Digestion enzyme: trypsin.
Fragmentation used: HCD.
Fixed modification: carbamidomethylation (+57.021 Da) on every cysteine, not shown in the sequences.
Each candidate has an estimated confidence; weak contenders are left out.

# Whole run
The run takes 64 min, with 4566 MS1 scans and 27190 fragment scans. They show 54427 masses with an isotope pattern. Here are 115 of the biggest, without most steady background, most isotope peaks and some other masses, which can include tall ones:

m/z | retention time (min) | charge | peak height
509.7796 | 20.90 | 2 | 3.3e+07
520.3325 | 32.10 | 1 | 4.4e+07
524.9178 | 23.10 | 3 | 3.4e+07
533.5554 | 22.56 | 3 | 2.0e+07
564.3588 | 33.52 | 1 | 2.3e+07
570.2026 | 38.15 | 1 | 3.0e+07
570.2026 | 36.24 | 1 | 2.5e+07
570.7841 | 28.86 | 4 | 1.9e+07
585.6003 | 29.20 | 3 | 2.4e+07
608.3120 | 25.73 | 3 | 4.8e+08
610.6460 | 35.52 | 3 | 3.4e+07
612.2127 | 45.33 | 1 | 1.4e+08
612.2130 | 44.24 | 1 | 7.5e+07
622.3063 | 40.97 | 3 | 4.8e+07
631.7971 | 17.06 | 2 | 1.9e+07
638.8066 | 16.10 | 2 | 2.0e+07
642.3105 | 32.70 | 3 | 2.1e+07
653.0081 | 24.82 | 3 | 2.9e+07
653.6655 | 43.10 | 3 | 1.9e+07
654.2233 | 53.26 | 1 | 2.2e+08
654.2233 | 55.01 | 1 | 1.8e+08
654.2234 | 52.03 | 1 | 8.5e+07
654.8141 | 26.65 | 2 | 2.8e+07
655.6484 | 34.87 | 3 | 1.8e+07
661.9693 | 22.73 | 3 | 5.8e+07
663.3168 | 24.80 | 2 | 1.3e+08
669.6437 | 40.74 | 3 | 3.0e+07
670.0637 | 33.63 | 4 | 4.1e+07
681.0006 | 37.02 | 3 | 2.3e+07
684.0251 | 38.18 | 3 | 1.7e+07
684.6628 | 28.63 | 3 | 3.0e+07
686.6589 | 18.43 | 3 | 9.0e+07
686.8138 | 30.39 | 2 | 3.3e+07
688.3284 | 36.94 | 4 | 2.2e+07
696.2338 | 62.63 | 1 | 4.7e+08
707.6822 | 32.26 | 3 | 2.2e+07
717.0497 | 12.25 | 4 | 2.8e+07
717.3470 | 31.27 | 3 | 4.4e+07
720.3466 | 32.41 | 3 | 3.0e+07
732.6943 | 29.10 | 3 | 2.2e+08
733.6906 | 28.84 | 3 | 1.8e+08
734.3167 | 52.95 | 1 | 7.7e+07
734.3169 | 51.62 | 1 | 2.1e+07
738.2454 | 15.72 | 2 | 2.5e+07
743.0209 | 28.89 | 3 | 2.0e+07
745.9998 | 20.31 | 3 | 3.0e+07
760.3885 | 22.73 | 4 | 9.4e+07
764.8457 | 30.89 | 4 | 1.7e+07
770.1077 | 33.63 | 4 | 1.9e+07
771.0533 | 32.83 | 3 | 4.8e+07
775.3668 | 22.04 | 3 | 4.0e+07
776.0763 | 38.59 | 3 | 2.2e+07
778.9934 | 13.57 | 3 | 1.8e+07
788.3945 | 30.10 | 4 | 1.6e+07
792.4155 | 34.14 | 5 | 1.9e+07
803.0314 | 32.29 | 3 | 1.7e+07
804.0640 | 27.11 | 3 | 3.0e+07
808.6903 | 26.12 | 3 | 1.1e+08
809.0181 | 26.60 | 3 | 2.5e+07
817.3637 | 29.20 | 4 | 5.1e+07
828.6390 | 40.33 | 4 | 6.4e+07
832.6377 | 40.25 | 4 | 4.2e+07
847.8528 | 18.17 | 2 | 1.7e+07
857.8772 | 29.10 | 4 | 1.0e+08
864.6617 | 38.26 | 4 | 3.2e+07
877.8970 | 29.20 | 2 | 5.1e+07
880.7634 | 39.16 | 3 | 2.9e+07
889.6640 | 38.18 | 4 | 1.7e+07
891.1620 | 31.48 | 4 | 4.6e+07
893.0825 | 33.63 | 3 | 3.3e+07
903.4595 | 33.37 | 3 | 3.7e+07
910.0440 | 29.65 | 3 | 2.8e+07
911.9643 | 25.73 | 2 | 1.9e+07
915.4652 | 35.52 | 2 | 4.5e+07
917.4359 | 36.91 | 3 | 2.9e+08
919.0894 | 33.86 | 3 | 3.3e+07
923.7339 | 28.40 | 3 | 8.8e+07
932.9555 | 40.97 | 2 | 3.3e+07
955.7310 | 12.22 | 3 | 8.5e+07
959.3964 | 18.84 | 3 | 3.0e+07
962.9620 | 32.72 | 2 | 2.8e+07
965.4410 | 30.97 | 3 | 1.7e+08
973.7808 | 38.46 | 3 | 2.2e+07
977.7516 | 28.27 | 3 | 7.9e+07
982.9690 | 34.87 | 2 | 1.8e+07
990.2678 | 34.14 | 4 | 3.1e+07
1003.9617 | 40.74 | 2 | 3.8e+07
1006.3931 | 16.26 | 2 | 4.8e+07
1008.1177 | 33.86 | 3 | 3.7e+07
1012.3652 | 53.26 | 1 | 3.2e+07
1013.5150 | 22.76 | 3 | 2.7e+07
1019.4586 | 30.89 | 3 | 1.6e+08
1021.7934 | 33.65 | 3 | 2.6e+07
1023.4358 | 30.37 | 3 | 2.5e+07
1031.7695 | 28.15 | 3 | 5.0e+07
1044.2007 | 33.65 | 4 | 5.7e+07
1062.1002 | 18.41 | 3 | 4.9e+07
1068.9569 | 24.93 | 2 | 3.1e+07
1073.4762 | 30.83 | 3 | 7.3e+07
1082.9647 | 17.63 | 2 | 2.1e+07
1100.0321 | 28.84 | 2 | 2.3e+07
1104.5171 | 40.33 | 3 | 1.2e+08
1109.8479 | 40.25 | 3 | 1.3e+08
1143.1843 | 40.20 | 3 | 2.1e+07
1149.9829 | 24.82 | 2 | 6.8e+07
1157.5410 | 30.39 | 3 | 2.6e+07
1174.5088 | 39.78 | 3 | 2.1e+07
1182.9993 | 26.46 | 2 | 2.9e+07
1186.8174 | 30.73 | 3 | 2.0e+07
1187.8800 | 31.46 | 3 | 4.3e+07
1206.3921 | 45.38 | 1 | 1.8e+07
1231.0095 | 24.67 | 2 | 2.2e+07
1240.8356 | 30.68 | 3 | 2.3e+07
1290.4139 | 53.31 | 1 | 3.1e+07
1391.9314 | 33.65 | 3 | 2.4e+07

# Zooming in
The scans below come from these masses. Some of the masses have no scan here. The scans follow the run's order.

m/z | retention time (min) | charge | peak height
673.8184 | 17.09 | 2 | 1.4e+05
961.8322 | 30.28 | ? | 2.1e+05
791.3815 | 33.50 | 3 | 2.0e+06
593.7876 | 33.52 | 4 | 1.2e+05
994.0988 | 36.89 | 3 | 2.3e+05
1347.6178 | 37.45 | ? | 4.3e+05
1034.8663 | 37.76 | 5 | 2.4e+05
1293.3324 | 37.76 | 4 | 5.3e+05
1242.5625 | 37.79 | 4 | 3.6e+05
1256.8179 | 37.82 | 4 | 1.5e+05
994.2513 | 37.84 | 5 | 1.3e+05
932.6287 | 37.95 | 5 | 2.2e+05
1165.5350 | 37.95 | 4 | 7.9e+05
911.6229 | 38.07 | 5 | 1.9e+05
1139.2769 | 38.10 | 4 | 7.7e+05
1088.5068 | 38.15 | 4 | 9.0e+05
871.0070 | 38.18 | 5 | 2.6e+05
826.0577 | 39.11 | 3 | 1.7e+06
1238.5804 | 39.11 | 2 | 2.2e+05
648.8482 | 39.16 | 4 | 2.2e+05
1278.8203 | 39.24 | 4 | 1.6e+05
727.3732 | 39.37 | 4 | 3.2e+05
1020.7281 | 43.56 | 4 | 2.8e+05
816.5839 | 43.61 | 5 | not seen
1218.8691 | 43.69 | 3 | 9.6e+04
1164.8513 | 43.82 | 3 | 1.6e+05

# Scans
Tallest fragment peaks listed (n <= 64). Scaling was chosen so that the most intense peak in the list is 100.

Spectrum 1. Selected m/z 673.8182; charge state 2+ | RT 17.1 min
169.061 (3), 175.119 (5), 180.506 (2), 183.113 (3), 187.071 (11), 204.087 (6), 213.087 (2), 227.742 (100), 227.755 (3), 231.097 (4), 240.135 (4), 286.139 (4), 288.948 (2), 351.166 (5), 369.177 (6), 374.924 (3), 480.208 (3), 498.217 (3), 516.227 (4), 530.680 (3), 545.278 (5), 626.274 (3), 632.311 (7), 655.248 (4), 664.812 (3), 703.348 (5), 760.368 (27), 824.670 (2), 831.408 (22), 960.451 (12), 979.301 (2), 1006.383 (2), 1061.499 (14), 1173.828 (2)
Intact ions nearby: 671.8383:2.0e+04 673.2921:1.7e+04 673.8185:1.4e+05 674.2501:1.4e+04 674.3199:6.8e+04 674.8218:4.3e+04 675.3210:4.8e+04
Top candidate: EGVTEAGASQGGQR (prob. 99%)
Peaks accounted for:
- 169.061: b2-H2O
- 175.119: y1
- 187.071: b2
- 213.087: int TE-H2O
- 231.097: int TE
- 286.139: b3
- 369.177: b4-H2O
- 498.217: b5-H2O
- 516.227: b5
- 545.278: y5
- 626.274: b7-H2O
- 632.311: y6
- 664.812: precursor-H2O++
- 703.348: y7
- 760.368: y8
- 831.408: y9
- 960.451: y10
- 1061.499: y11

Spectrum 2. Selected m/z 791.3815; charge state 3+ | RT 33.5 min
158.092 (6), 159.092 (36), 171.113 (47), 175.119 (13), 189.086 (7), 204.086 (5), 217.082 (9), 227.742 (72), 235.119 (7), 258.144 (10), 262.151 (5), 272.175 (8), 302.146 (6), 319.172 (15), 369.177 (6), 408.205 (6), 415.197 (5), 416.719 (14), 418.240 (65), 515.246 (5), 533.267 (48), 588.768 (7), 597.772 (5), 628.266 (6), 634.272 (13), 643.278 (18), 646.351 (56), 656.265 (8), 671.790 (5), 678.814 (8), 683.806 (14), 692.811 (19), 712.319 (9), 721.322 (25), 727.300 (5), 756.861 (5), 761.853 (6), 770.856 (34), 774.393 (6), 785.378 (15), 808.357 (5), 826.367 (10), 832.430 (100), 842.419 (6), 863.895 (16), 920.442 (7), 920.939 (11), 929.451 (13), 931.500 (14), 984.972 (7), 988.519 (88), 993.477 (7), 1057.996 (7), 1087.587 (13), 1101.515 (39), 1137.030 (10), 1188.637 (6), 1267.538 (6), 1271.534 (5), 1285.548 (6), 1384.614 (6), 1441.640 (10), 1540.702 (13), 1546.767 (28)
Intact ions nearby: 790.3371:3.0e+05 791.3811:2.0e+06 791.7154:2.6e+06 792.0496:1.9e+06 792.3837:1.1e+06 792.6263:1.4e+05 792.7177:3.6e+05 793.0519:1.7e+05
Top candidate: VASEQSSHPTCTVGVWIDVGSR (prob. 99%)
Peaks accounted for:
- 158.092: y1-NH3
- 159.092: W immonium
- 171.113: b2
- 175.119: y1
- 189.086: int SE-CO
- 217.082: int SE
- 235.119: int HP
- 258.144: b3
- 262.151: y2
- 302.146: y3-NH3
- 319.172: y3
- 369.177: b4-H2O
- 408.205: y7-NH3++
- 415.197: int WID
- 416.719: y7++
- 418.240: y4
- 515.246: b5
- 533.267: y5
- 634.272: b12-H2O++
- 643.278: b12++
- 646.351: y6
- 683.806: b13-H2O++
- 692.811: b13++
- 712.319: b14-H2O++
- 721.322: b14++
- 761.853: b15-H2O++
- 770.856: b15++
- 785.378: precursor-H2O+++
- 808.357: b8-H2O
- 826.367: b8
- 832.430: y7
- 842.419: y15++
- 863.895: b16++
- 920.442: b17++
- 920.939: y17-NH3++
- 929.451: y17++
- 931.500: y8
- 984.972: y18-NH3++
- 988.519: y9
- 993.477: y18++
- 1057.996: y19++
- 1087.587: y10
- 1101.515: y20++
- 1137.030: y21++
- 1188.637: y11
- 1267.538: b12-H2O
- 1285.548: b12
- 1384.614: b13
- 1441.640: b14
- 1540.702: b15
- 1546.767: y14

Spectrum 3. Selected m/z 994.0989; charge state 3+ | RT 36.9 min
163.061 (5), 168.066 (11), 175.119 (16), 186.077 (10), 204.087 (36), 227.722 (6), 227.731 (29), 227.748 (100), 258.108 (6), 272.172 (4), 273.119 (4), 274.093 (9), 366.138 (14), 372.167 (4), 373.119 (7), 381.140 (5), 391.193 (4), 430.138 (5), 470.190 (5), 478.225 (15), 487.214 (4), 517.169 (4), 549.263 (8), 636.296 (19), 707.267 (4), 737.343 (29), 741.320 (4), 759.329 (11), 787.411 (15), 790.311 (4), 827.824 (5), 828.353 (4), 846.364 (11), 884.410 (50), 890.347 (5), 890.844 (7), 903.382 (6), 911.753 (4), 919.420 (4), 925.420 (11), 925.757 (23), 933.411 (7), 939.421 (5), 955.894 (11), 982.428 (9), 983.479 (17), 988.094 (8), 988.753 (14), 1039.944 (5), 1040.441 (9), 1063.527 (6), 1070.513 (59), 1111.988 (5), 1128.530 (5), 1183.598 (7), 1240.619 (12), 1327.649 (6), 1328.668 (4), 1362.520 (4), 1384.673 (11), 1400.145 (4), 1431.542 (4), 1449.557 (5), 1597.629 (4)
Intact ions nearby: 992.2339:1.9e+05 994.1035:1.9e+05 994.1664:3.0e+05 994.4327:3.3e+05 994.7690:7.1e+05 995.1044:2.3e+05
Top candidate: QEGTASGGASGPCDSSFGSGISVFTSASTDR (prob. 99%)
Peaks accounted for:
- 175.119: y1
- 258.108: b2
- 273.119: y2-NH3
- 373.119: int PCD
- 391.193: y3
- 430.138: int GPCD
- 470.190: b5-NH3
- 478.225: y4
- 487.214: b5
- 549.263: y5
- 636.296: y6
- 737.343: y7
- 741.320: b9-H2O
- 759.329: b9
- 828.353: b10-H2O
- 846.364: b10
- 884.410: y8
- 903.382: b11
- 982.428: b12-H2O
- 983.479: y9
- 988.094: precursor-H2O+++
- 1070.513: y10
- 1183.598: y11
- 1240.619: y12
- 1327.649: y13
- 1362.520: b15
- 1384.673: y14
- 1431.542: b16-H2O
- 1449.557: b16

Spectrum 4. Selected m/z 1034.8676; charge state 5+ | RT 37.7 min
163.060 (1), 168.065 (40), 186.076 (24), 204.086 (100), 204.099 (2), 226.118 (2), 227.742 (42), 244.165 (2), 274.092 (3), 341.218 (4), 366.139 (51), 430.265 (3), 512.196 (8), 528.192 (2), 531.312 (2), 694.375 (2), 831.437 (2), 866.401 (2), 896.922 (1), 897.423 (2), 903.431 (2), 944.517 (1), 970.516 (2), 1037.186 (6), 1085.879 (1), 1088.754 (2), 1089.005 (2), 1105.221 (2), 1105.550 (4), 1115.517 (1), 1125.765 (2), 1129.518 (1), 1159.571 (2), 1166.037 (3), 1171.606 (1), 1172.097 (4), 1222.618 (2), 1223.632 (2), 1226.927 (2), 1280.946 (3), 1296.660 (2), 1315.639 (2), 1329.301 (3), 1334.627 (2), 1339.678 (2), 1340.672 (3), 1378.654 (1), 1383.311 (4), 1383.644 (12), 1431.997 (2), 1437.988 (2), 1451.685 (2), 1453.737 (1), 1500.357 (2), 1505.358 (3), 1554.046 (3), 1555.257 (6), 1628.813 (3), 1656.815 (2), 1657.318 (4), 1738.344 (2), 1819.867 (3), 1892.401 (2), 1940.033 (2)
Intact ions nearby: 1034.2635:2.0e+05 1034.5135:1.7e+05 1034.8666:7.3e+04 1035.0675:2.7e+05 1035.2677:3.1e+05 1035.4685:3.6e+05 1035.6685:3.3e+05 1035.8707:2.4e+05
Top candidate: VDHESLNATPQVAMQVLEIHYTPSVK with an N-glycan of about 2264 Da, composition not settled (prob. 90%)
Peaks accounted for:
- 168.065: ox HexNAc-2H2O
- 186.076: ox HexNAc-H2O
- 204.086: ox HexNAc
- 226.118: int PQ
- 341.218: int QVL
- 366.139: ox HexHexNAc
- 430.265: y4
- 512.196: ox HexHexNAcFuc
- 528.192: ox Hex2HexNAc
- 531.312: y5
- 694.375: y6
- 831.437: y7
- 866.401: b8
- 944.517: y8
- 970.516: y17++
- 1037.186: Y1+++
- 1085.879: Y1+Fuc+++
- 1453.737: Y0++
- 1656.815: Y2++
- 1657.318: Y2++ isotope
- 1940.033: y17

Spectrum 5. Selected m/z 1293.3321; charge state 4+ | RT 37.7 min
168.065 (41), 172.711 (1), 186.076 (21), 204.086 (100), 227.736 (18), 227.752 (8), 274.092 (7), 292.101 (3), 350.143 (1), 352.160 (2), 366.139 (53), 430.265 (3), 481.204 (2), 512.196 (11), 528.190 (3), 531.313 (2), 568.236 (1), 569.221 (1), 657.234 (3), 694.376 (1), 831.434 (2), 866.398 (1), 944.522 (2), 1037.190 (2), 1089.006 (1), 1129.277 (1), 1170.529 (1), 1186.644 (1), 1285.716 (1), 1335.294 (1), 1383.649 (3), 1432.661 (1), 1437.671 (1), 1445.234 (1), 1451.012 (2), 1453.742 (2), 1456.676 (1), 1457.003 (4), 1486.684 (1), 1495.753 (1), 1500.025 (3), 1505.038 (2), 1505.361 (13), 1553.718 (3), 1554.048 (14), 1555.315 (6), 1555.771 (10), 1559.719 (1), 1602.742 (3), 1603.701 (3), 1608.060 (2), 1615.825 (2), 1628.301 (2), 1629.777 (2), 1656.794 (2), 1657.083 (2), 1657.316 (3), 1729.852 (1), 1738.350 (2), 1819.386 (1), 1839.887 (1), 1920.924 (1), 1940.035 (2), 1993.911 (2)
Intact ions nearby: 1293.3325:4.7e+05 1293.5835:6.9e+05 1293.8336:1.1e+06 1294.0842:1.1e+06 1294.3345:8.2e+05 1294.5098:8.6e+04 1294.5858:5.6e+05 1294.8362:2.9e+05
Top candidate: VDHESLN(HexNAc5Hex5Fuc1NeuAc1)ATPQVAMQVLEIHYTPSVK isolated at M+1 (prob. 90%)
Peaks accounted for:
- 168.065: ox HexNAc-2H2O
- 186.076: ox HexNAc-H2O
- 204.086: ox HexNAc
- 274.092: ox NeuAc-H2O
- 292.101: ox NeuAc
- 352.160: b3
- 366.139: ox HexHexNAc
- 430.265: y4
- 481.204: b4
- 512.196: ox HexHexNAcFuc
- 528.190: ox Hex2HexNAc
- 531.313: y5
- 568.236: b5
- 657.234: ox HexHexNAcNeuAc
- 694.376: y6
- 831.434: y7
- 866.398: b8
- 944.522: y8
- 1037.190: Y1+++
- 1186.644: y10
- 1285.716: y11
- 1453.742: Y0++
- 1628.301: Y1+Fuc++
- 1729.852: Y2+Fuc++
- 1940.035: y17

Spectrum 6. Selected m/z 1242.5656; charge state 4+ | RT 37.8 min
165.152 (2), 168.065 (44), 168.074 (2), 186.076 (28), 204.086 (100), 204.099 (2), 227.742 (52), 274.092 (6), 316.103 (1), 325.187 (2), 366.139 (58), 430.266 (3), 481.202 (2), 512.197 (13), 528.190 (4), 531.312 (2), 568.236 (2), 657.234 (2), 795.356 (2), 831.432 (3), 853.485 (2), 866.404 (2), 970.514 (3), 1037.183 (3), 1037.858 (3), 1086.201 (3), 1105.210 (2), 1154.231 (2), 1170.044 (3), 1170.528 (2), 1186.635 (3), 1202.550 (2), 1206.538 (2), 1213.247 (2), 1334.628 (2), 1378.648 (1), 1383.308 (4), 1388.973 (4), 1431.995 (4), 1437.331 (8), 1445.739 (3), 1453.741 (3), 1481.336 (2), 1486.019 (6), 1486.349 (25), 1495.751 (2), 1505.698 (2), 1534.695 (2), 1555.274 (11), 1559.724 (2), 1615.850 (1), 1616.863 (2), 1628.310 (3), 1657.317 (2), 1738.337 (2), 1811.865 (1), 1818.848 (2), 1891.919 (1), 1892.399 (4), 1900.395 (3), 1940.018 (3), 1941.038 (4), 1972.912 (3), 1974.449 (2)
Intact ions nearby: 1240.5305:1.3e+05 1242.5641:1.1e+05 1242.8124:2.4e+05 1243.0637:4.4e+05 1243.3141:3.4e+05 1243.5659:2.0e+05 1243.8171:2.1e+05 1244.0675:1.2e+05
Top candidate: VDHESLNATPQVAMQVLEIHYTPSVK plus an N-glycan near 2061 Da; its composition is open (prob. 90%)
Peaks accounted for:
- 168.065: ox HexNAc-2H2O
- 186.076: ox HexNAc-H2O
- 204.086: ox HexNAc
- 325.187: int PQV
- 366.139: ox HexHexNAc
- 430.266: y4
- 481.202: b4
- 512.197: ox HexHexNAcFuc
- 528.190: ox Hex2HexNAc
- 531.312: y5
- 568.236: b5
- 795.356: b7
- 831.432: y7
- 866.404: b8
- 970.514: y17++
- 1037.183: Y1+++
- 1186.635: y10
- 1453.741: Y0++
- 1555.274: Y1++
- 1615.850: y14
- 1616.863: y14 isotope
- 1628.310: Y1+Fuc++
- 1818.848: Y4++
- 1940.018: y17

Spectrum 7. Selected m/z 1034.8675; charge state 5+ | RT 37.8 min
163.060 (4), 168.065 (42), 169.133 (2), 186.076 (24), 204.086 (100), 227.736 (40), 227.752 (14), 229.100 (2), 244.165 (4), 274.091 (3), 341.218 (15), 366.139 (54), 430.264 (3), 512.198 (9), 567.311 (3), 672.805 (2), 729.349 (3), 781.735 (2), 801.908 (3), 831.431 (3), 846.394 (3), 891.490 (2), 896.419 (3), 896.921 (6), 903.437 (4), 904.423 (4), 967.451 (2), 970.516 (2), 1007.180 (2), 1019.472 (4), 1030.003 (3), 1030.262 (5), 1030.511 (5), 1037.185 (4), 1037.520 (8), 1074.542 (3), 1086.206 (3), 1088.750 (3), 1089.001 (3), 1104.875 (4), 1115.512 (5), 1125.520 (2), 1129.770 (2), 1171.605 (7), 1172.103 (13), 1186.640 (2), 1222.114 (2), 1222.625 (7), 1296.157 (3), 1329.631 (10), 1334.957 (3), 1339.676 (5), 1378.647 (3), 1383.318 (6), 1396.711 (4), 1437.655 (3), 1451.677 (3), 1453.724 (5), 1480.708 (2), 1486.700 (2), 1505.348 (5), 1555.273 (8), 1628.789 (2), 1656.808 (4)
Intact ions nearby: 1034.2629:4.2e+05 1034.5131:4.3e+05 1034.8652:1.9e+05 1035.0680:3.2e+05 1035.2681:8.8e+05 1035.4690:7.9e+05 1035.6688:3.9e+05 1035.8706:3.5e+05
Top candidate: unassigned

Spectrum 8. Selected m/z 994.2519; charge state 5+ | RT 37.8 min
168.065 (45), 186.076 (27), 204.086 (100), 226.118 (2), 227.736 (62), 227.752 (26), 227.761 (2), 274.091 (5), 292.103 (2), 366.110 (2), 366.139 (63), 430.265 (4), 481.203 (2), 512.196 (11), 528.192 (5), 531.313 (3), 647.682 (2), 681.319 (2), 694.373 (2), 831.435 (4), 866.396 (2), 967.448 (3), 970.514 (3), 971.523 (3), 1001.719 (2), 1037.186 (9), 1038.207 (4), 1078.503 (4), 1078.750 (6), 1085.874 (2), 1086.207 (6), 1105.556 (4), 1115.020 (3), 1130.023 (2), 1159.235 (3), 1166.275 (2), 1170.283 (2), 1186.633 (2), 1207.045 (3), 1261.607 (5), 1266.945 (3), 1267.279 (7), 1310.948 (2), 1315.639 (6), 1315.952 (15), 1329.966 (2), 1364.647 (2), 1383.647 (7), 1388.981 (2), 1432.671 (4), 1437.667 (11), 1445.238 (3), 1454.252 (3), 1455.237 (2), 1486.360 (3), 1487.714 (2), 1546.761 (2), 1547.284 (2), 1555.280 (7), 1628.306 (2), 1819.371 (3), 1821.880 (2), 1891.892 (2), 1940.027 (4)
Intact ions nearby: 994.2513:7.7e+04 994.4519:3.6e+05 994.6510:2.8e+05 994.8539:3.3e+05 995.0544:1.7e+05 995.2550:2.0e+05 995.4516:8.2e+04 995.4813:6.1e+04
Top candidate: VDHESLN(HexNAc4Hex5Fuc1NeuAc1)ATPQVAMQVLEIHYTPSVK isolated at M+1 (prob. 90%)
Peaks accounted for:
- 168.065: ox HexNAc-2H2O
- 186.076: ox HexNAc-H2O
- 204.086: ox HexNAc
- 226.118: int PQ
- 274.091: ox NeuAc-H2O
- 292.103: ox NeuAc
- 366.139: ox HexHexNAc
- 430.265: y4
- 481.203: b4
- 512.196: ox HexHexNAcFuc
- 528.192: ox Hex2HexNAc
- 531.313: y5
- 681.319: b6
- 694.373: y6
- 831.435: y7
- 866.396: b8
- 967.448: b9
- 970.514: y17++
- 1037.186: Y1+++
- 1085.874: Y1+Fuc+++
- 1086.207: Y1+Fuc+++ isotope
- 1555.280: Y1++
- 1628.306: Y1+Fuc++
- 1940.027: y17

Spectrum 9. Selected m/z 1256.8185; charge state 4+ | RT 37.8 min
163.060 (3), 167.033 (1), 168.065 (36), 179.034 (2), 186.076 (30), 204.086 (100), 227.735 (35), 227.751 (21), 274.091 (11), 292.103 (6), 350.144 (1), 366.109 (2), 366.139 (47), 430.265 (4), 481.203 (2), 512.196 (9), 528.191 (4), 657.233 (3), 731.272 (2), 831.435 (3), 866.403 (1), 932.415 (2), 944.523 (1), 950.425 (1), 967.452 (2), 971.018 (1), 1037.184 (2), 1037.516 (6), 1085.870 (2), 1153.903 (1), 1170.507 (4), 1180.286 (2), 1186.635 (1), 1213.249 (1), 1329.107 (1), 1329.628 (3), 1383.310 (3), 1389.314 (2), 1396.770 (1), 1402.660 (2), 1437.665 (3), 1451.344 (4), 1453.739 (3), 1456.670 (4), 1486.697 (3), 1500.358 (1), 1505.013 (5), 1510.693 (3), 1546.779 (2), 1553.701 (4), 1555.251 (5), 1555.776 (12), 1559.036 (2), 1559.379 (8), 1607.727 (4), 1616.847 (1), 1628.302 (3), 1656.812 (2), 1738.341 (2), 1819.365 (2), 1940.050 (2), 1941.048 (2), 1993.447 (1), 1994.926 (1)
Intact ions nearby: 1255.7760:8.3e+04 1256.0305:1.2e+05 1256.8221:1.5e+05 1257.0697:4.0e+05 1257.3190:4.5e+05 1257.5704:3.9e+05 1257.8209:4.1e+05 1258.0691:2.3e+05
Top candidate: VDHESLNATPQVAMQVLEIHYTPSVK plus an N-glycan near 2118 Da; its composition is open (prob. 90%)
Peaks accounted for:
- 168.065: ox HexNAc-2H2O
- 186.076: ox HexNAc-H2O
- 204.086: ox HexNAc
- 366.139: ox HexHexNAc
- 430.265: y4
- 481.203: b4
- 512.196: ox HexHexNAcFuc
- 528.191: ox Hex2HexNAc
- 831.435: y7
- 866.403: b8
- 944.523: y8
- 950.425: b9-NH3
- 967.452: b9
- 1037.184: Y1+++
- 1037.516: Y1+++ isotope
- 1085.870: Y1+Fuc+++
- 1186.635: y10
- 1396.770: y12-NH3
- 1453.739: Y0++
- 1555.251: Y1++
- 1628.302: Y1+Fuc++
- 1656.812: Y2++
- 1940.050: y17
- 1941.048: y17 isotope

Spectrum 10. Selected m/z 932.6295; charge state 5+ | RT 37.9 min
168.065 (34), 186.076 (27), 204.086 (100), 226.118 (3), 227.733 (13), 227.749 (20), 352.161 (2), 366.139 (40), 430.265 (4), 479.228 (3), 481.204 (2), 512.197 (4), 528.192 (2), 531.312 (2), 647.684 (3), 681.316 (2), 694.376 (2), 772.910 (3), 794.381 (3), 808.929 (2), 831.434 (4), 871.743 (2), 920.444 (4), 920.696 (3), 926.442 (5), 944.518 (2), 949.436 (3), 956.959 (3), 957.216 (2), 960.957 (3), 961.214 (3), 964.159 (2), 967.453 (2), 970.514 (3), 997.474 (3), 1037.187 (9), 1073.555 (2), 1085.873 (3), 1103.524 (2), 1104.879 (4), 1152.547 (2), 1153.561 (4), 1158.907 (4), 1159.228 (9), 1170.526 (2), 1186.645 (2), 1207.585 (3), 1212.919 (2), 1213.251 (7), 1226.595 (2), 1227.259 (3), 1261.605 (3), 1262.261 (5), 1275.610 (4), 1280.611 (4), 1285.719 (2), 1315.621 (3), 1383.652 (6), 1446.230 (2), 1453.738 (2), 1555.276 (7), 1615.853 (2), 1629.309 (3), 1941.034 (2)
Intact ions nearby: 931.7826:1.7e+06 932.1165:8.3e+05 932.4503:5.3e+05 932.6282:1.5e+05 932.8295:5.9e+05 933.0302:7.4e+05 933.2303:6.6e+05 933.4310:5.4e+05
Top candidate: VDHESLNATPQVAMQVLEIHYTPSVK with an N-glycan of about 1753 Da, composition not settled (prob. 90%)
Peaks accounted for:
- 168.065: ox HexNAc-2H2O
- 186.076: ox HexNAc-H2O
- 204.086: ox HexNAc
- 226.118: int PQ
- 352.161: b3
- 366.139: ox HexHexNAc
- 430.265: y4
- 481.204: b4
- 512.197: ox HexHexNAcFuc
- 528.192: ox Hex2HexNAc
- 531.312: y5
- 681.316: b6
- 694.376: y6
- 772.910: y13++
- 831.434: y7
- 944.518: y8
- 949.436: b9-H2O
- 967.453: b9
- 970.514: y17++
- 1037.187: Y1+++
- 1073.555: y9
- 1085.873: Y1+Fuc+++
- 1104.879: Y2+++
- 1153.561: Y2+Fuc+++
- 1158.907: Y3+++
- 1186.645: y10
- 1212.919: Y4+++
- 1213.251: Y4+++ isotope
- 1285.719: y11
- 1453.738: Y0++
- 1555.276: Y1++
- 1615.853: y14

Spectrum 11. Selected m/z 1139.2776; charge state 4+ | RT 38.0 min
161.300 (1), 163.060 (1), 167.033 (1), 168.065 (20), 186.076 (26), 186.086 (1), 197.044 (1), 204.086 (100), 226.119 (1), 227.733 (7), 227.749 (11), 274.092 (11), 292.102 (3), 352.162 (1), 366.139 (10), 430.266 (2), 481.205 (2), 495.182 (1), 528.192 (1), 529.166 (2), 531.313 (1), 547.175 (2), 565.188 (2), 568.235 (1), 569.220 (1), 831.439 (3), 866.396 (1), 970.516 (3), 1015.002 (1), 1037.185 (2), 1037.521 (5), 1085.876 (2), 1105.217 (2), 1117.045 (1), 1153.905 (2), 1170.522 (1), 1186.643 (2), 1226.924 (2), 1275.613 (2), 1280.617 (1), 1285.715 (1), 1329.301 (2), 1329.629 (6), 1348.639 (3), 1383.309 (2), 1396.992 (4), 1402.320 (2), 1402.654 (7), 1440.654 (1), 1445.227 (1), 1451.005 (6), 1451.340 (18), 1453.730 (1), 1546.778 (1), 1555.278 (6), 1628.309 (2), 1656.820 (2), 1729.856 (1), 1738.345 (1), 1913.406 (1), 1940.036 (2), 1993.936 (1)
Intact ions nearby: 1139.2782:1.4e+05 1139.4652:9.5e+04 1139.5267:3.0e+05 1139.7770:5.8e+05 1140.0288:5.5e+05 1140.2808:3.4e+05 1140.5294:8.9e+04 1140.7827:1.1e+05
Top candidate: VDHESLNATPQVAMQVLEIHYTPSVK with an N-glycan of about 1648 Da, composition not settled (prob. 90%)
Peaks accounted for:
- 168.065: ox HexNAc-2H2O
- 186.076: ox HexNAc-H2O
- 186.086: int NA
- 204.086: ox HexNAc
- 226.119: int PQ
- 352.162: b3
- 366.139: ox HexHexNAc
- 430.266: y4
- 481.205: b4
- 528.192: ox Hex2HexNAc
- 531.313: y5
- 568.235: b5
- 831.439: y7
- 866.396: b8
- 970.516: y17++
- 1037.185: Y1+++
- 1037.521: Y1+++ isotope
- 1085.876: Y1+Fuc+++
- 1186.643: y10
- 1285.715: y11
- 1453.730: Y0++
- 1555.278: Y1++
- 1628.309: Y1+Fuc++
- 1656.820: Y2++
- 1729.856: Y2+Fuc++
- 1940.036: y17

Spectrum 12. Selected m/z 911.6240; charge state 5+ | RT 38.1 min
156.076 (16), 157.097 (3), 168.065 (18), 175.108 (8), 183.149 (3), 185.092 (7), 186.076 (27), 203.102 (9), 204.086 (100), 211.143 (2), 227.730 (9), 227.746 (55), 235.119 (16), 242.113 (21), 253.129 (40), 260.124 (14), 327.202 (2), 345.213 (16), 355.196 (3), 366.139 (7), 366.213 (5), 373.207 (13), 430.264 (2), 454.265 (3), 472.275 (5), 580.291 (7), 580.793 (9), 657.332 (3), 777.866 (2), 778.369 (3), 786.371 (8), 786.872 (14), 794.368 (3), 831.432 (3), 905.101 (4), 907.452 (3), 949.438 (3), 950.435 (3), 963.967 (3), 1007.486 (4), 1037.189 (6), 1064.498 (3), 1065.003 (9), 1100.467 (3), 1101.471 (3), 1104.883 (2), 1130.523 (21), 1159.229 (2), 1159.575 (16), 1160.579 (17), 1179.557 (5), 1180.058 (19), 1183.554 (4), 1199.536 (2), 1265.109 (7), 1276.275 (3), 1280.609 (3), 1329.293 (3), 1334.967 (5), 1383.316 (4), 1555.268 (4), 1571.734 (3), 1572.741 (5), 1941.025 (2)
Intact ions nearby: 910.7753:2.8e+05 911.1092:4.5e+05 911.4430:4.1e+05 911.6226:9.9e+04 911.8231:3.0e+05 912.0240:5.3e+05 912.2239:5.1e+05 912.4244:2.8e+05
Top candidate: no reliable match

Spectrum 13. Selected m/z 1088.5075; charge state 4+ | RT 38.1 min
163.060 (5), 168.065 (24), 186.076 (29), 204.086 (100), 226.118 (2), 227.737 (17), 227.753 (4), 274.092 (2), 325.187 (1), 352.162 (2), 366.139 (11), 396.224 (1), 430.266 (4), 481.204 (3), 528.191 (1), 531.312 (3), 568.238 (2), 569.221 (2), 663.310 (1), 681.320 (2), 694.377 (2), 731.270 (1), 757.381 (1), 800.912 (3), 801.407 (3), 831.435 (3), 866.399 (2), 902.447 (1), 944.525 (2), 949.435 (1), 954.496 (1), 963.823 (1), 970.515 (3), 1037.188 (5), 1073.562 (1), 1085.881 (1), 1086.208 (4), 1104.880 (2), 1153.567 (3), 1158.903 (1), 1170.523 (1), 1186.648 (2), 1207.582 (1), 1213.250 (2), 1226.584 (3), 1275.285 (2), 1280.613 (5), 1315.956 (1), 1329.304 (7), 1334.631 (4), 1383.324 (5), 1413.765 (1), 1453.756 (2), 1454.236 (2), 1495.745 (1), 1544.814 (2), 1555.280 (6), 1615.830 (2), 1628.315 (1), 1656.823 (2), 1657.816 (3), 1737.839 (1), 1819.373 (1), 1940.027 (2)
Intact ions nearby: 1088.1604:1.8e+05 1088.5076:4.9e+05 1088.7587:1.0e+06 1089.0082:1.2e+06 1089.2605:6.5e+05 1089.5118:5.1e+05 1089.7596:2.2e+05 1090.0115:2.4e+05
Top candidate: VDHESLN(HexNAc4Hex3Fuc1)ATPQVAMQVLEIHYTPSVK (prob. 90%)
Peaks accounted for:
- 168.065: ox HexNAc-2H2O
- 186.076: ox HexNAc-H2O
- 204.086: ox HexNAc
- 226.118: int PQ
- 325.187: int PQV
- 352.162: b3
- 366.139: ox HexHexNAc
- 396.224: y10+++
- 430.266: y4
- 481.204: b4
- 528.191: ox Hex2HexNAc
- 531.312: y5
- 568.238: b5
- 663.310: b6-H2O
- 681.320: b6
- 694.377: y6
- 831.435: y7
- 866.399: b8
- 944.525: y8
- 949.435: b9-H2O
- 970.515: y17++
- 1037.188: Y1+++
- 1073.562: y9
- 1085.881: Y1+Fuc+++
- 1086.208: Y1+Fuc+++ isotope
- 1104.880: Y2+++
- 1153.567: Y2+Fuc+++
- 1158.903: Y3+++
- 1186.648: y10
- 1413.765: y12
- 1544.814: y13
- 1555.280: Y1++
- 1628.315: Y1+Fuc++
- 1656.823: Y2++
- 1737.839: Y3++
- 1940.027: y17

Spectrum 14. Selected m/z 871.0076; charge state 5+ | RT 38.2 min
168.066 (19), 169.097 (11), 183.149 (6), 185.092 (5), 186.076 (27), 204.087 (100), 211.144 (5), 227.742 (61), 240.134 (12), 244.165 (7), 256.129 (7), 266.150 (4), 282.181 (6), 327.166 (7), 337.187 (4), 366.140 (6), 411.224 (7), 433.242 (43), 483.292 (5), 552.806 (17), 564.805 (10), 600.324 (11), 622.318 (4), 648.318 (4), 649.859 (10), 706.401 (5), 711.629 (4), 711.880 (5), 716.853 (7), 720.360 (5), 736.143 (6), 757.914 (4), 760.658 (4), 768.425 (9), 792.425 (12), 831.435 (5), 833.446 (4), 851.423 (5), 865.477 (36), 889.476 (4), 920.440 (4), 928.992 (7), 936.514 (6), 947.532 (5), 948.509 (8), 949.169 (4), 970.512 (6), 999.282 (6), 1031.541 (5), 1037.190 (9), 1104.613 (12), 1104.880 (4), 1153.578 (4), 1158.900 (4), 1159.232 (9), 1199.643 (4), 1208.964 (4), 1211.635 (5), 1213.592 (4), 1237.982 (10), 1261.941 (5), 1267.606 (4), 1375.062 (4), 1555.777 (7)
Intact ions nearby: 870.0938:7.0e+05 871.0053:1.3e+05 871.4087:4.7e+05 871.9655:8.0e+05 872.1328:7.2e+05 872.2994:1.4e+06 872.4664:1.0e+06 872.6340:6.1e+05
Top candidate: no peptide assigned

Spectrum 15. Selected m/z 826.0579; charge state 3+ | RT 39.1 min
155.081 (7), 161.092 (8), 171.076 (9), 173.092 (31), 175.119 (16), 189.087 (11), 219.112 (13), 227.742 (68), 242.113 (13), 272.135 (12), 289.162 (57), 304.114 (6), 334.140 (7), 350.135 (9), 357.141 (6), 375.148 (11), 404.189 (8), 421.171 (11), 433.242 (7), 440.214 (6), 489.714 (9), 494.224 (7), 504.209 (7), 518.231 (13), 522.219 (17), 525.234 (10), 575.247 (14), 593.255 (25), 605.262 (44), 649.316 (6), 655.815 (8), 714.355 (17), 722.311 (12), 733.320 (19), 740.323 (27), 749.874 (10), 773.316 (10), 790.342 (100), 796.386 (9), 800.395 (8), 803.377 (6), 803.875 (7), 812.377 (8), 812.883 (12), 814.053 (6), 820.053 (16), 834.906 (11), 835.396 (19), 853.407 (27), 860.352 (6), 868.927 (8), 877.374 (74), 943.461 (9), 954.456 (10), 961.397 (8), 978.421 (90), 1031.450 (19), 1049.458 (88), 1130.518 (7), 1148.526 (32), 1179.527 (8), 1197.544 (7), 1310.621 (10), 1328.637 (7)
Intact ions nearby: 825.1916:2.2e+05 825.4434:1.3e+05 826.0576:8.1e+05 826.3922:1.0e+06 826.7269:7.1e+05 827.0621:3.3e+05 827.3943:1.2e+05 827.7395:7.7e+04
Top candidate: ATSDFAFITSSSLVATSGQSNDNR (prob. 99%)
Peaks accounted for:
- 155.081: b2-H2O
- 161.092: int TS-CO
- 171.076: int TS-H2O
- 173.092: b2
- 175.119: y1
- 189.087: int TS
- 219.112: int FA
- 242.113: b3-H2O
- 272.135: y2-NH3
- 289.162: y2
- 304.114: int TSD
- 334.140: int DFA
- 350.135: int SDF
- 357.141: b4-H2O
- 375.148: b4
- 404.189: y3
- 421.171: int SDFA
- 433.242: int AFIT
- 489.714: y9++
- 494.224: a5
- 504.209: b5-H2O
- 518.231: y4
- 522.219: b5
- 525.234: y10++
- 575.247: b6-H2O
- 593.255: b6
- 605.262: y5
- 722.311: b7-H2O
- 733.320: y6
- 740.323: b7
- 773.316: y7-NH3
- 790.342: y7
- 803.377: y16-H2O++
- 803.875: y16-H2O++ isotope
- 812.377: y16++
- 812.883: y16++ isotope
- 820.053: precursor-H2O+++
- 835.396: b8-H2O
- 853.407: b8
- 860.352: y8-NH3
- 868.927: y17++
- 877.374: y8
- 954.456: b9
- 961.397: y9-NH3
- 978.421: y9
- 1031.450: y10-H2O
- 1049.458: y10
- 1130.518: y11-H2O
- 1148.526: y11
- 1197.544: b12-H2O
- 1310.621: b13-H2O
- 1328.637: b13

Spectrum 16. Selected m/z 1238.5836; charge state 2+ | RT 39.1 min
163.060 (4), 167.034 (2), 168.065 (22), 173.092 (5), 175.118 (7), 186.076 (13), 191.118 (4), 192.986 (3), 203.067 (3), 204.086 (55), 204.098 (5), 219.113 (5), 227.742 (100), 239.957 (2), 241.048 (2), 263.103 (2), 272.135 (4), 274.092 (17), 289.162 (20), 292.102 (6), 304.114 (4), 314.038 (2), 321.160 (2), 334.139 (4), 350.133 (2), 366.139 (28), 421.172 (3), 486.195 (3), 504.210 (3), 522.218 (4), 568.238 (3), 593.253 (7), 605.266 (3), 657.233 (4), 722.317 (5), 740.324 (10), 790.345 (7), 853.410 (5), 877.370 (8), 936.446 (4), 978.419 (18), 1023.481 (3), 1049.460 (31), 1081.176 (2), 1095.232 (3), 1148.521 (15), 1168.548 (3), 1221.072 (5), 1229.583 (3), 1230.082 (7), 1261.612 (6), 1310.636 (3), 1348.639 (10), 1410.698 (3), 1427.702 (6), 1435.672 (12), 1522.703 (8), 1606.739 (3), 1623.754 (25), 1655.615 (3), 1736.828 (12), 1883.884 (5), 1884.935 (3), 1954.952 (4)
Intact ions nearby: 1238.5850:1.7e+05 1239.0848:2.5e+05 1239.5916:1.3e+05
Same neutral mass as scan 15, at another charge and at about the same time. Shared peaks include that scan's y1, y2, y5, y7, y8, y9, y10 and y11.
Top candidate: ATSDFAFITSSSLVATSGQSNDNR (prob. 99%)
Peaks accounted for:
- 173.092: b2
- 175.118: y1
- 191.118: int FA-CO
- 203.067: int SD
- 219.113: int FA
- 263.103: int DF
- 272.135: y2-NH3
- 289.162: y2
- 304.114: int TSD
- 334.139: int DFA
- 350.133: int SDF
- 421.172: int SDFA
- 504.210: b5-H2O
- 522.218: b5
- 593.253: b6
- 605.266: y5
- 722.317: b7-H2O
- 740.324: b7
- 790.345: y7
- 853.410: b8
- 877.370: y8
- 936.446: b9-H2O
- 978.419: y9
- 1023.481: b10-H2O
- 1049.460: y10
- 1148.521: y11
- 1229.583: precursor-H2O++
- 1230.082: precursor-NH3++
- 1261.612: y12
- 1310.636: b13-H2O
- 1348.639: y13
- 1427.702: b14
- 1435.672: y14
- 1522.703: y15
- 1606.739: y16-NH3
- 1623.754: y16
- 1736.828: y17
- 1883.884: y18
- 1954.952: y19

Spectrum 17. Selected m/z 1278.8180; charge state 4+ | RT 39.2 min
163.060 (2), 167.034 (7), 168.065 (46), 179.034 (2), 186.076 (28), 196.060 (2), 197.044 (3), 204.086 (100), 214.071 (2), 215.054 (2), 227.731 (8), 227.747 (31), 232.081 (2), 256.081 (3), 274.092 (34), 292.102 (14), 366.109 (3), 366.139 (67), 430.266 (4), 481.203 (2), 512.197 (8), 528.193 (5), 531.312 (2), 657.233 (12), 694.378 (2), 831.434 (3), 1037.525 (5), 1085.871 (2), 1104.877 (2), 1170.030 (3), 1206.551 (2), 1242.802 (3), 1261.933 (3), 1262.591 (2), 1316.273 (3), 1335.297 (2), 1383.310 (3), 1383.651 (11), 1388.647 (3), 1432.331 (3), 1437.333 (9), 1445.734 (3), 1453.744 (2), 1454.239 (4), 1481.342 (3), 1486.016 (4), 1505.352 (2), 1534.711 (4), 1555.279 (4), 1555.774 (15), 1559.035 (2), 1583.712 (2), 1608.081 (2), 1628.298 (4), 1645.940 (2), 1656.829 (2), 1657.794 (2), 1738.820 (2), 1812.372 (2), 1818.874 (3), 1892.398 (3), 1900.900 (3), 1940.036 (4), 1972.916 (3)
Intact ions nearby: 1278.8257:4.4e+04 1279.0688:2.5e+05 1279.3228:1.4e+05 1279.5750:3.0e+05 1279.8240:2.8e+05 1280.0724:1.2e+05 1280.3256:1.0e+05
Top candidate: VDHESLNATPQVAMQVLEIHYTPSVK, glycosylated (about 2206 Da of glycan, composition uncertain) (prob. 90%)
Peaks accounted for:
- 168.065: ox HexNAc-2H2O
- 186.076: ox HexNAc-H2O
- 204.086: ox HexNAc
- 274.092: ox NeuAc-H2O
- 292.102: ox NeuAc
- 366.139: ox HexHexNAc
- 430.266: y4
- 481.203: b4
- 512.197: ox HexHexNAcFuc
- 528.193: ox Hex2HexNAc
- 531.312: y5
- 657.233: ox HexHexNAcNeuAc
- 694.378: y6
- 831.434: y7
- 1085.871: Y1+Fuc+++
- 1104.877: Y2+++
- 1453.744: Y0++
- 1454.239: Y0++ isotope
- 1555.279: Y1++
- 1555.774: Y1++ isotope
- 1628.298: Y1+Fuc++
- 1656.829: Y2++
- 1818.874: Y4++
- 1940.036: y17

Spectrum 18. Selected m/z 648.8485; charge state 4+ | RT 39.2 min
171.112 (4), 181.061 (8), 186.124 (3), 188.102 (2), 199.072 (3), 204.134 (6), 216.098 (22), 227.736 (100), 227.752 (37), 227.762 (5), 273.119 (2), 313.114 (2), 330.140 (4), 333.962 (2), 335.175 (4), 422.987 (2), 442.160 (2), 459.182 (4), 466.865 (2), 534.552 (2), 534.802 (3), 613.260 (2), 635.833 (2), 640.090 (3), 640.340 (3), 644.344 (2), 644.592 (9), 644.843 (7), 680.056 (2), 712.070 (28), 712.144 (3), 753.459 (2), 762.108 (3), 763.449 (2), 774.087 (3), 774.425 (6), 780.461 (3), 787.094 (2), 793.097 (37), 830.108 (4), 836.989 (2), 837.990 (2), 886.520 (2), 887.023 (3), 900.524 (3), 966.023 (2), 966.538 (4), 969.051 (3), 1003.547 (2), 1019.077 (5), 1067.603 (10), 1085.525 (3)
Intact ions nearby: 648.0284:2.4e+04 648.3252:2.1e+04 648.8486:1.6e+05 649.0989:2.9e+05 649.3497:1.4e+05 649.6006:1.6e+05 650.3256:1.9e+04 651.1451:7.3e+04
Top candidate: SQGGEPTYNVAVGRAGRVLVFVMGK (prob. 90%)
Peaks accounted for:
- 186.124: y2-H2O
- 188.102: a2
- 199.072: b2-NH3
- 204.134: y2
- 216.098: b2
- 273.119: b3
- 313.114: b4-NH3
- 330.140: b4
- 335.175: y3
- 442.160: b5-NH3
- 459.182: b5
- 644.344: precursor-H2O++++
- 644.592: precursor-NH3++++
- 644.843: precursor-NH3++++ isotope
- 712.070: y20+++
- 774.087: y22+++
- 774.425: y22+++ isotope
- 780.461: y15++
- 793.097: y23+++
- 887.023: y17++
- 1019.077: y19++
- 1067.603: y20++

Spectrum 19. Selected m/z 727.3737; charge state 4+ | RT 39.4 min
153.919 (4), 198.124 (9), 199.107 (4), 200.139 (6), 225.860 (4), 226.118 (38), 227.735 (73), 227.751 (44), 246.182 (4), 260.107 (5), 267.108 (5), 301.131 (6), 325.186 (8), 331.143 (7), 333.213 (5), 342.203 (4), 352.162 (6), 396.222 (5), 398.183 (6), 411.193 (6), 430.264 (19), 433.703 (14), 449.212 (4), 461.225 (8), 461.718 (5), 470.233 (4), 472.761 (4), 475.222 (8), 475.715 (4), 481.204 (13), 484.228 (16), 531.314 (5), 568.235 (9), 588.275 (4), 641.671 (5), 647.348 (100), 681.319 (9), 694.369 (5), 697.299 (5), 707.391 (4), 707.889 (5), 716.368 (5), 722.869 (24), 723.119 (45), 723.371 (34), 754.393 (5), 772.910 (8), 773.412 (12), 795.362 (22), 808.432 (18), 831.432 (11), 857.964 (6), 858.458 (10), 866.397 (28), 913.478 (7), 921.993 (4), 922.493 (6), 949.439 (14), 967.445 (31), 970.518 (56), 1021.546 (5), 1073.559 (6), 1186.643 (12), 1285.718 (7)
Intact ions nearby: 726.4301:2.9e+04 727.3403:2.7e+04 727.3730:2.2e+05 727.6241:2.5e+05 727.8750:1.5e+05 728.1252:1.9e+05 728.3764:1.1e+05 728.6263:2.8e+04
Top candidate: VDHESLNATPQVAMQVLEIHYTPSVK (prob. 99%)
Peaks accounted for:
- 198.124: int PQ-CO
- 199.107: int TP
- 226.118: int PQ
- 246.182: y2
- 260.107: int MQ
- 267.108: int HE
- 301.131: int HY
- 325.186: int PQV
- 331.143: int AMQ
- 333.213: y3
- 342.203: int VLE
- 352.162: b3
- 396.222: y10+++
- 398.183: b7++
- 430.264: y4
- 433.703: b8++
- 472.761: y8++
- 475.222: b9-H2O++
- 475.715: b9-NH3++
- 481.204: b4
- 484.228: b9++
- 531.314: y5
- 568.235: b5
- 588.275: b11-NH3++
- 647.348: y17+++
- 681.319: b6
- 694.369: y6
- 707.391: y12++
- 707.889: y12++ isotope
- 722.869: precursor-H2O++++
- 723.119: precursor-NH3++++
- 723.371: precursor-NH3++++ isotope
- 772.910: y13++
- 773.412: y13++ isotope
- 795.362: b7
- 808.432: y14++
- 831.432: y7
- 857.964: y15++
- 858.458: y15++ isotope
- 866.397: b8
- 913.478: y16-NH3++
- 921.993: y16++
- 922.493: y16++ isotope
- 949.439: b9-H2O
- 967.445: b9
- 970.518: y17++
- 1073.559: y9
- 1186.643: y10
- 1285.718: y11

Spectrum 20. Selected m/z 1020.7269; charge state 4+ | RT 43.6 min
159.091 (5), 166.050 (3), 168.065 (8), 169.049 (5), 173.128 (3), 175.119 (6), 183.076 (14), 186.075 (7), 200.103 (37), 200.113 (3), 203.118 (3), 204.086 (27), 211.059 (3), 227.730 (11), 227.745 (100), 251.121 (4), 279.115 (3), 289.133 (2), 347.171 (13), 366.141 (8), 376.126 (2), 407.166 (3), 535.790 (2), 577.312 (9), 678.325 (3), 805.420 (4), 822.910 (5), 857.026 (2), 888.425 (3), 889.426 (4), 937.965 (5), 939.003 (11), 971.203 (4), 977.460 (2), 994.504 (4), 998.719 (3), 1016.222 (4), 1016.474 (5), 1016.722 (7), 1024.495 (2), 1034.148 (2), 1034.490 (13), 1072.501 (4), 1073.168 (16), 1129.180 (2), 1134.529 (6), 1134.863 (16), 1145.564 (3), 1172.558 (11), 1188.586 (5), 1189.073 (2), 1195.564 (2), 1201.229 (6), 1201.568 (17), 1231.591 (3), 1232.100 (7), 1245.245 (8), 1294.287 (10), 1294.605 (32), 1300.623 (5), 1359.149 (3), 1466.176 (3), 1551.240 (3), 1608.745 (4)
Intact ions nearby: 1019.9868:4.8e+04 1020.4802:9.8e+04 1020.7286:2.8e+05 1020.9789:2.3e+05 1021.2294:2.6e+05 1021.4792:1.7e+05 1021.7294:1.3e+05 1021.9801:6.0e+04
Top candidate: AQFMSLWDGLDTDHSCQ(deam)VIVMGATNRPQDLDSAIMR (prob. 95%)
Peaks accounted for:
- 159.091: W immonium
- 175.119: y1
- 183.076: b2-NH3
- 200.103: b2
- 251.121: int FM-CO
- 279.115: int FM
- 289.133: y2-NH3
- 347.171: b3
- 577.312: y5
- 678.325: b6
- 805.420: y7
- 822.910: y15++
- 888.425: y16++
- 937.965: y17++
- 994.504: y18++
- 1016.222: precursor-H2O++++
- 1016.474: precursor-NH3++++
- 1016.722: precursor-NH3++++ isotope
- 1034.490: y28+++
- 1134.863: y30+++
- 1145.564: y10
- 1172.558: y31+++
- 1188.586: y21++
- 1201.568: y32+++
- 1232.100: y22++
- 1245.245: y33+++
- 1294.287: y34+++
- 1300.623: y23++
- 1466.176: y26++
- 1551.240: y28++
- 1608.745: y29++

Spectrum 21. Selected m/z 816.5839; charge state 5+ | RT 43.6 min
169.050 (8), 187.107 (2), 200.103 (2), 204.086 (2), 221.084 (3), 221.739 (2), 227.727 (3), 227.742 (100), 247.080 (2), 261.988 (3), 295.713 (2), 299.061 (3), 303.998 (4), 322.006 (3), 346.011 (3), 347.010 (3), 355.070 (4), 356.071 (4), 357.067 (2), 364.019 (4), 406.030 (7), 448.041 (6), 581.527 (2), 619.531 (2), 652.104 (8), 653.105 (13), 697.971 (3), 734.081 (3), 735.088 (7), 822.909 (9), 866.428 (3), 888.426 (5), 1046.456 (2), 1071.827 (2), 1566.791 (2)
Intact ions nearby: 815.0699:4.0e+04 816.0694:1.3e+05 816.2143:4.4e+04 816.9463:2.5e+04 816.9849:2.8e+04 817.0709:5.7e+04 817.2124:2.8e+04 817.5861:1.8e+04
Against scan 20, the neutral mass is about 1.00 Da lighter. Shared peaks include that scan's b2, y15++ and y16++.
Top candidate: AQFMSLWDGLDTDHSCQVIVMGATNRPQDLDSAIMR (prob. 60%)
Peaks accounted for:
- 200.103: b2
- 822.909: y15++
- 888.426: y16++
- 1046.456: b18++

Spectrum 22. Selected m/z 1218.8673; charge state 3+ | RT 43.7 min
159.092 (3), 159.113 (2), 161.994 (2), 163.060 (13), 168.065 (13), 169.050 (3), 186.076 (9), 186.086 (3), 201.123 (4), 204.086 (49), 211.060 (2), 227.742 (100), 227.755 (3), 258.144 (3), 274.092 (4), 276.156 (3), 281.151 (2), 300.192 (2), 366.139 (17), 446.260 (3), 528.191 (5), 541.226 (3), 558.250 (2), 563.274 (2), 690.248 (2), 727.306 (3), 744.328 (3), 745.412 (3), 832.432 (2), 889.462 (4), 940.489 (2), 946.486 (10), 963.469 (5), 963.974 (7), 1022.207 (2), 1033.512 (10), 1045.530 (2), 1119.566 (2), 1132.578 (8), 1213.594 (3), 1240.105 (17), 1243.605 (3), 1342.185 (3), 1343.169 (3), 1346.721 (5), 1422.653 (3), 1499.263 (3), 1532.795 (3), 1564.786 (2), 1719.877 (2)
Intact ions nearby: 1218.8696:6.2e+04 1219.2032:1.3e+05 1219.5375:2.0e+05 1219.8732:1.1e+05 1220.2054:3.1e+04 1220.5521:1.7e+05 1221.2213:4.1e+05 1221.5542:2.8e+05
Top candidate: N(HexNAc2Hex6)ATEAAWWTLVSGGSALDAVEK (prob. 90%)
Peaks accounted for:
- 159.092: W immonium
- 168.065: ox HexNAc-2H2O
- 186.076: ox HexNAc-H2O
- 186.086: b2
- 204.086: ox HexNAc
- 258.144: y2-H2O
- 276.156: y2
- 281.151: y5++
- 300.192: int LVS
- 366.139: ox HexHexNAc
- 446.260: y4
- 528.191: ox Hex2HexNAc
- 541.226: b6-NH3
- 558.250: b6
- 727.306: b7-NH3
- 744.328: b7
- 745.412: y7
- 832.432: y8
- 889.462: y9
- 946.486: y10
- 1033.512: y11
- 1132.578: y12
- 1240.105: Y1++
- 1243.605: b11
- 1346.721: y14
- 1422.653: Y3++
- 1532.795: y15

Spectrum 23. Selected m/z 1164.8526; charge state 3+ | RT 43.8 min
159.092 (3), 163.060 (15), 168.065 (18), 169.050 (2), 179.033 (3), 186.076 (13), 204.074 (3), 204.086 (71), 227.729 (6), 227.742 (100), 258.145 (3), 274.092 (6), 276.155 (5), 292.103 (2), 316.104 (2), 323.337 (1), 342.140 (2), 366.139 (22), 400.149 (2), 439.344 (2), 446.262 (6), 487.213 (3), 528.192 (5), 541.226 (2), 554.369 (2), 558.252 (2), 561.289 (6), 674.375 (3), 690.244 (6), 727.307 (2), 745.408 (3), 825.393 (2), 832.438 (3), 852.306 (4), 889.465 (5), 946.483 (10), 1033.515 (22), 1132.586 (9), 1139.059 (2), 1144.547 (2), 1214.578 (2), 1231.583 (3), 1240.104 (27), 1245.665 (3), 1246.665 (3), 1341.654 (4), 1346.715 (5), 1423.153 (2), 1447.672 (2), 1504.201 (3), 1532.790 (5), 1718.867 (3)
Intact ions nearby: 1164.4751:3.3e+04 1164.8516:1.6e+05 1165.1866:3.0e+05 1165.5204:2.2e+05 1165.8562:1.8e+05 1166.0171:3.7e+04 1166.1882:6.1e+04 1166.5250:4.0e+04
Top candidate: NATEAAWWTLVSGGSALDAVEK carrying about 1216 Da of N-glycan of unsettled composition (prob. 90%)
Peaks accounted for:
- 159.092: W immonium
- 168.065: ox HexNAc-2H2O
- 186.076: ox HexNAc-H2O
- 204.086: ox HexNAc
- 258.145: y2-H2O
- 276.155: y2
- 366.139: ox HexHexNAc
- 446.262: y4
- 487.213: b5
- 528.192: ox Hex2HexNAc
- 541.226: b6-NH3
- 558.252: b6
- 561.289: y5
- 674.375: y6
- 727.307: b7-NH3
- 745.408: y7
- 832.438: y8
- 889.465: y9
- 946.483: y10
- 1033.515: y11
- 1132.586: y12
- 1144.547: b10
- 1240.104: Y1++
- 1245.665: y13
- 1246.665: y13 isotope
- 1341.654: Y2++
- 1346.715: y14
- 1532.790: y15
- 1718.867: y16

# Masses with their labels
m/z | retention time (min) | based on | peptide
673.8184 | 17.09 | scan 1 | EGVTEAGASQGGQR
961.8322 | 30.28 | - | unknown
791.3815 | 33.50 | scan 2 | VASEQSSHPTCTVGVWIDVGSR
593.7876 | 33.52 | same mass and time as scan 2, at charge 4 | VASEQSSHPTCTVGVWIDVGSR
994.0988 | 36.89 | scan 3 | QEGTASGGASGPCDSSFGSGISVFTSASTDR
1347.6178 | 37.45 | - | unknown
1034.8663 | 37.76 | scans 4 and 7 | VDHESLNATPQVAMQVLEIHYTPSVK carrying about 2264 Da of N-glycan of unsettled composition
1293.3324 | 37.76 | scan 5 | VDHESLN(HexNAc5Hex5Fuc1NeuAc1)ATPQVAMQVLEIHYTPSVK isolated at M+1
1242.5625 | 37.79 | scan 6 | VDHESLNATPQVAMQVLEIHYTPSVK, glycosylated (about 2061 Da of glycan, composition uncertain)
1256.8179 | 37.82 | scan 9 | VDHESLNATPQVAMQVLEIHYTPSVK with an N-glycan of about 2118 Da, composition not settled
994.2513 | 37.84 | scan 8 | VDHESLN(HexNAc4Hex5Fuc1NeuAc1)ATPQVAMQVLEIHYTPSVK isolated at M+1
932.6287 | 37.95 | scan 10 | VDHESLNATPQVAMQVLEIHYTPSVK, glycosylated (about 1753 Da of glycan, composition uncertain)
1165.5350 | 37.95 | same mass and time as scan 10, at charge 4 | VDHESLNATPQVAMQVLEIHYTPSVK with an N-glycan of about 1753 Da, composition not settled
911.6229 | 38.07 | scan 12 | unknown
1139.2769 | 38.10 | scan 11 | VDHESLNATPQVAMQVLEIHYTPSVK carrying about 1648 Da of N-glycan of unsettled composition
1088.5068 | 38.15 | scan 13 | VDHESLN(HexNAc4Hex3Fuc1)ATPQVAMQVLEIHYTPSVK
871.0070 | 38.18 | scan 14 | unknown
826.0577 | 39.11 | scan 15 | ATSDFAFITSSSLVATSGQSNDNR
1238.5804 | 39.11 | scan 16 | ATSDFAFITSSSLVATSGQSNDNR
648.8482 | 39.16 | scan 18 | SQGGEPTYNVAVGRAGRVLVFVMGK
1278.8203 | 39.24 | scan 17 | VDHESLNATPQVAMQVLEIHYTPSVK with an N-glycan of about 2206 Da, composition not settled
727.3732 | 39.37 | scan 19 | VDHESLNATPQVAMQVLEIHYTPSVK
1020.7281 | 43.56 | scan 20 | AQFMSLWDGLDTDHSCQ(deam)VIVMGATNRPQDLDSAIMR
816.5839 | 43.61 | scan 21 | AQFMSLWDGLDTDHSCQVIVMGATNRPQDLDSAIMR (uncertain)
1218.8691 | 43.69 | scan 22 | N(HexNAc2Hex6)ATEAAWWTLVSGGSALDAVEK
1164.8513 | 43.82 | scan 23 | NATEAAWWTLVSGGSALDAVEK plus an N-glycan near 1216 Da; its composition is open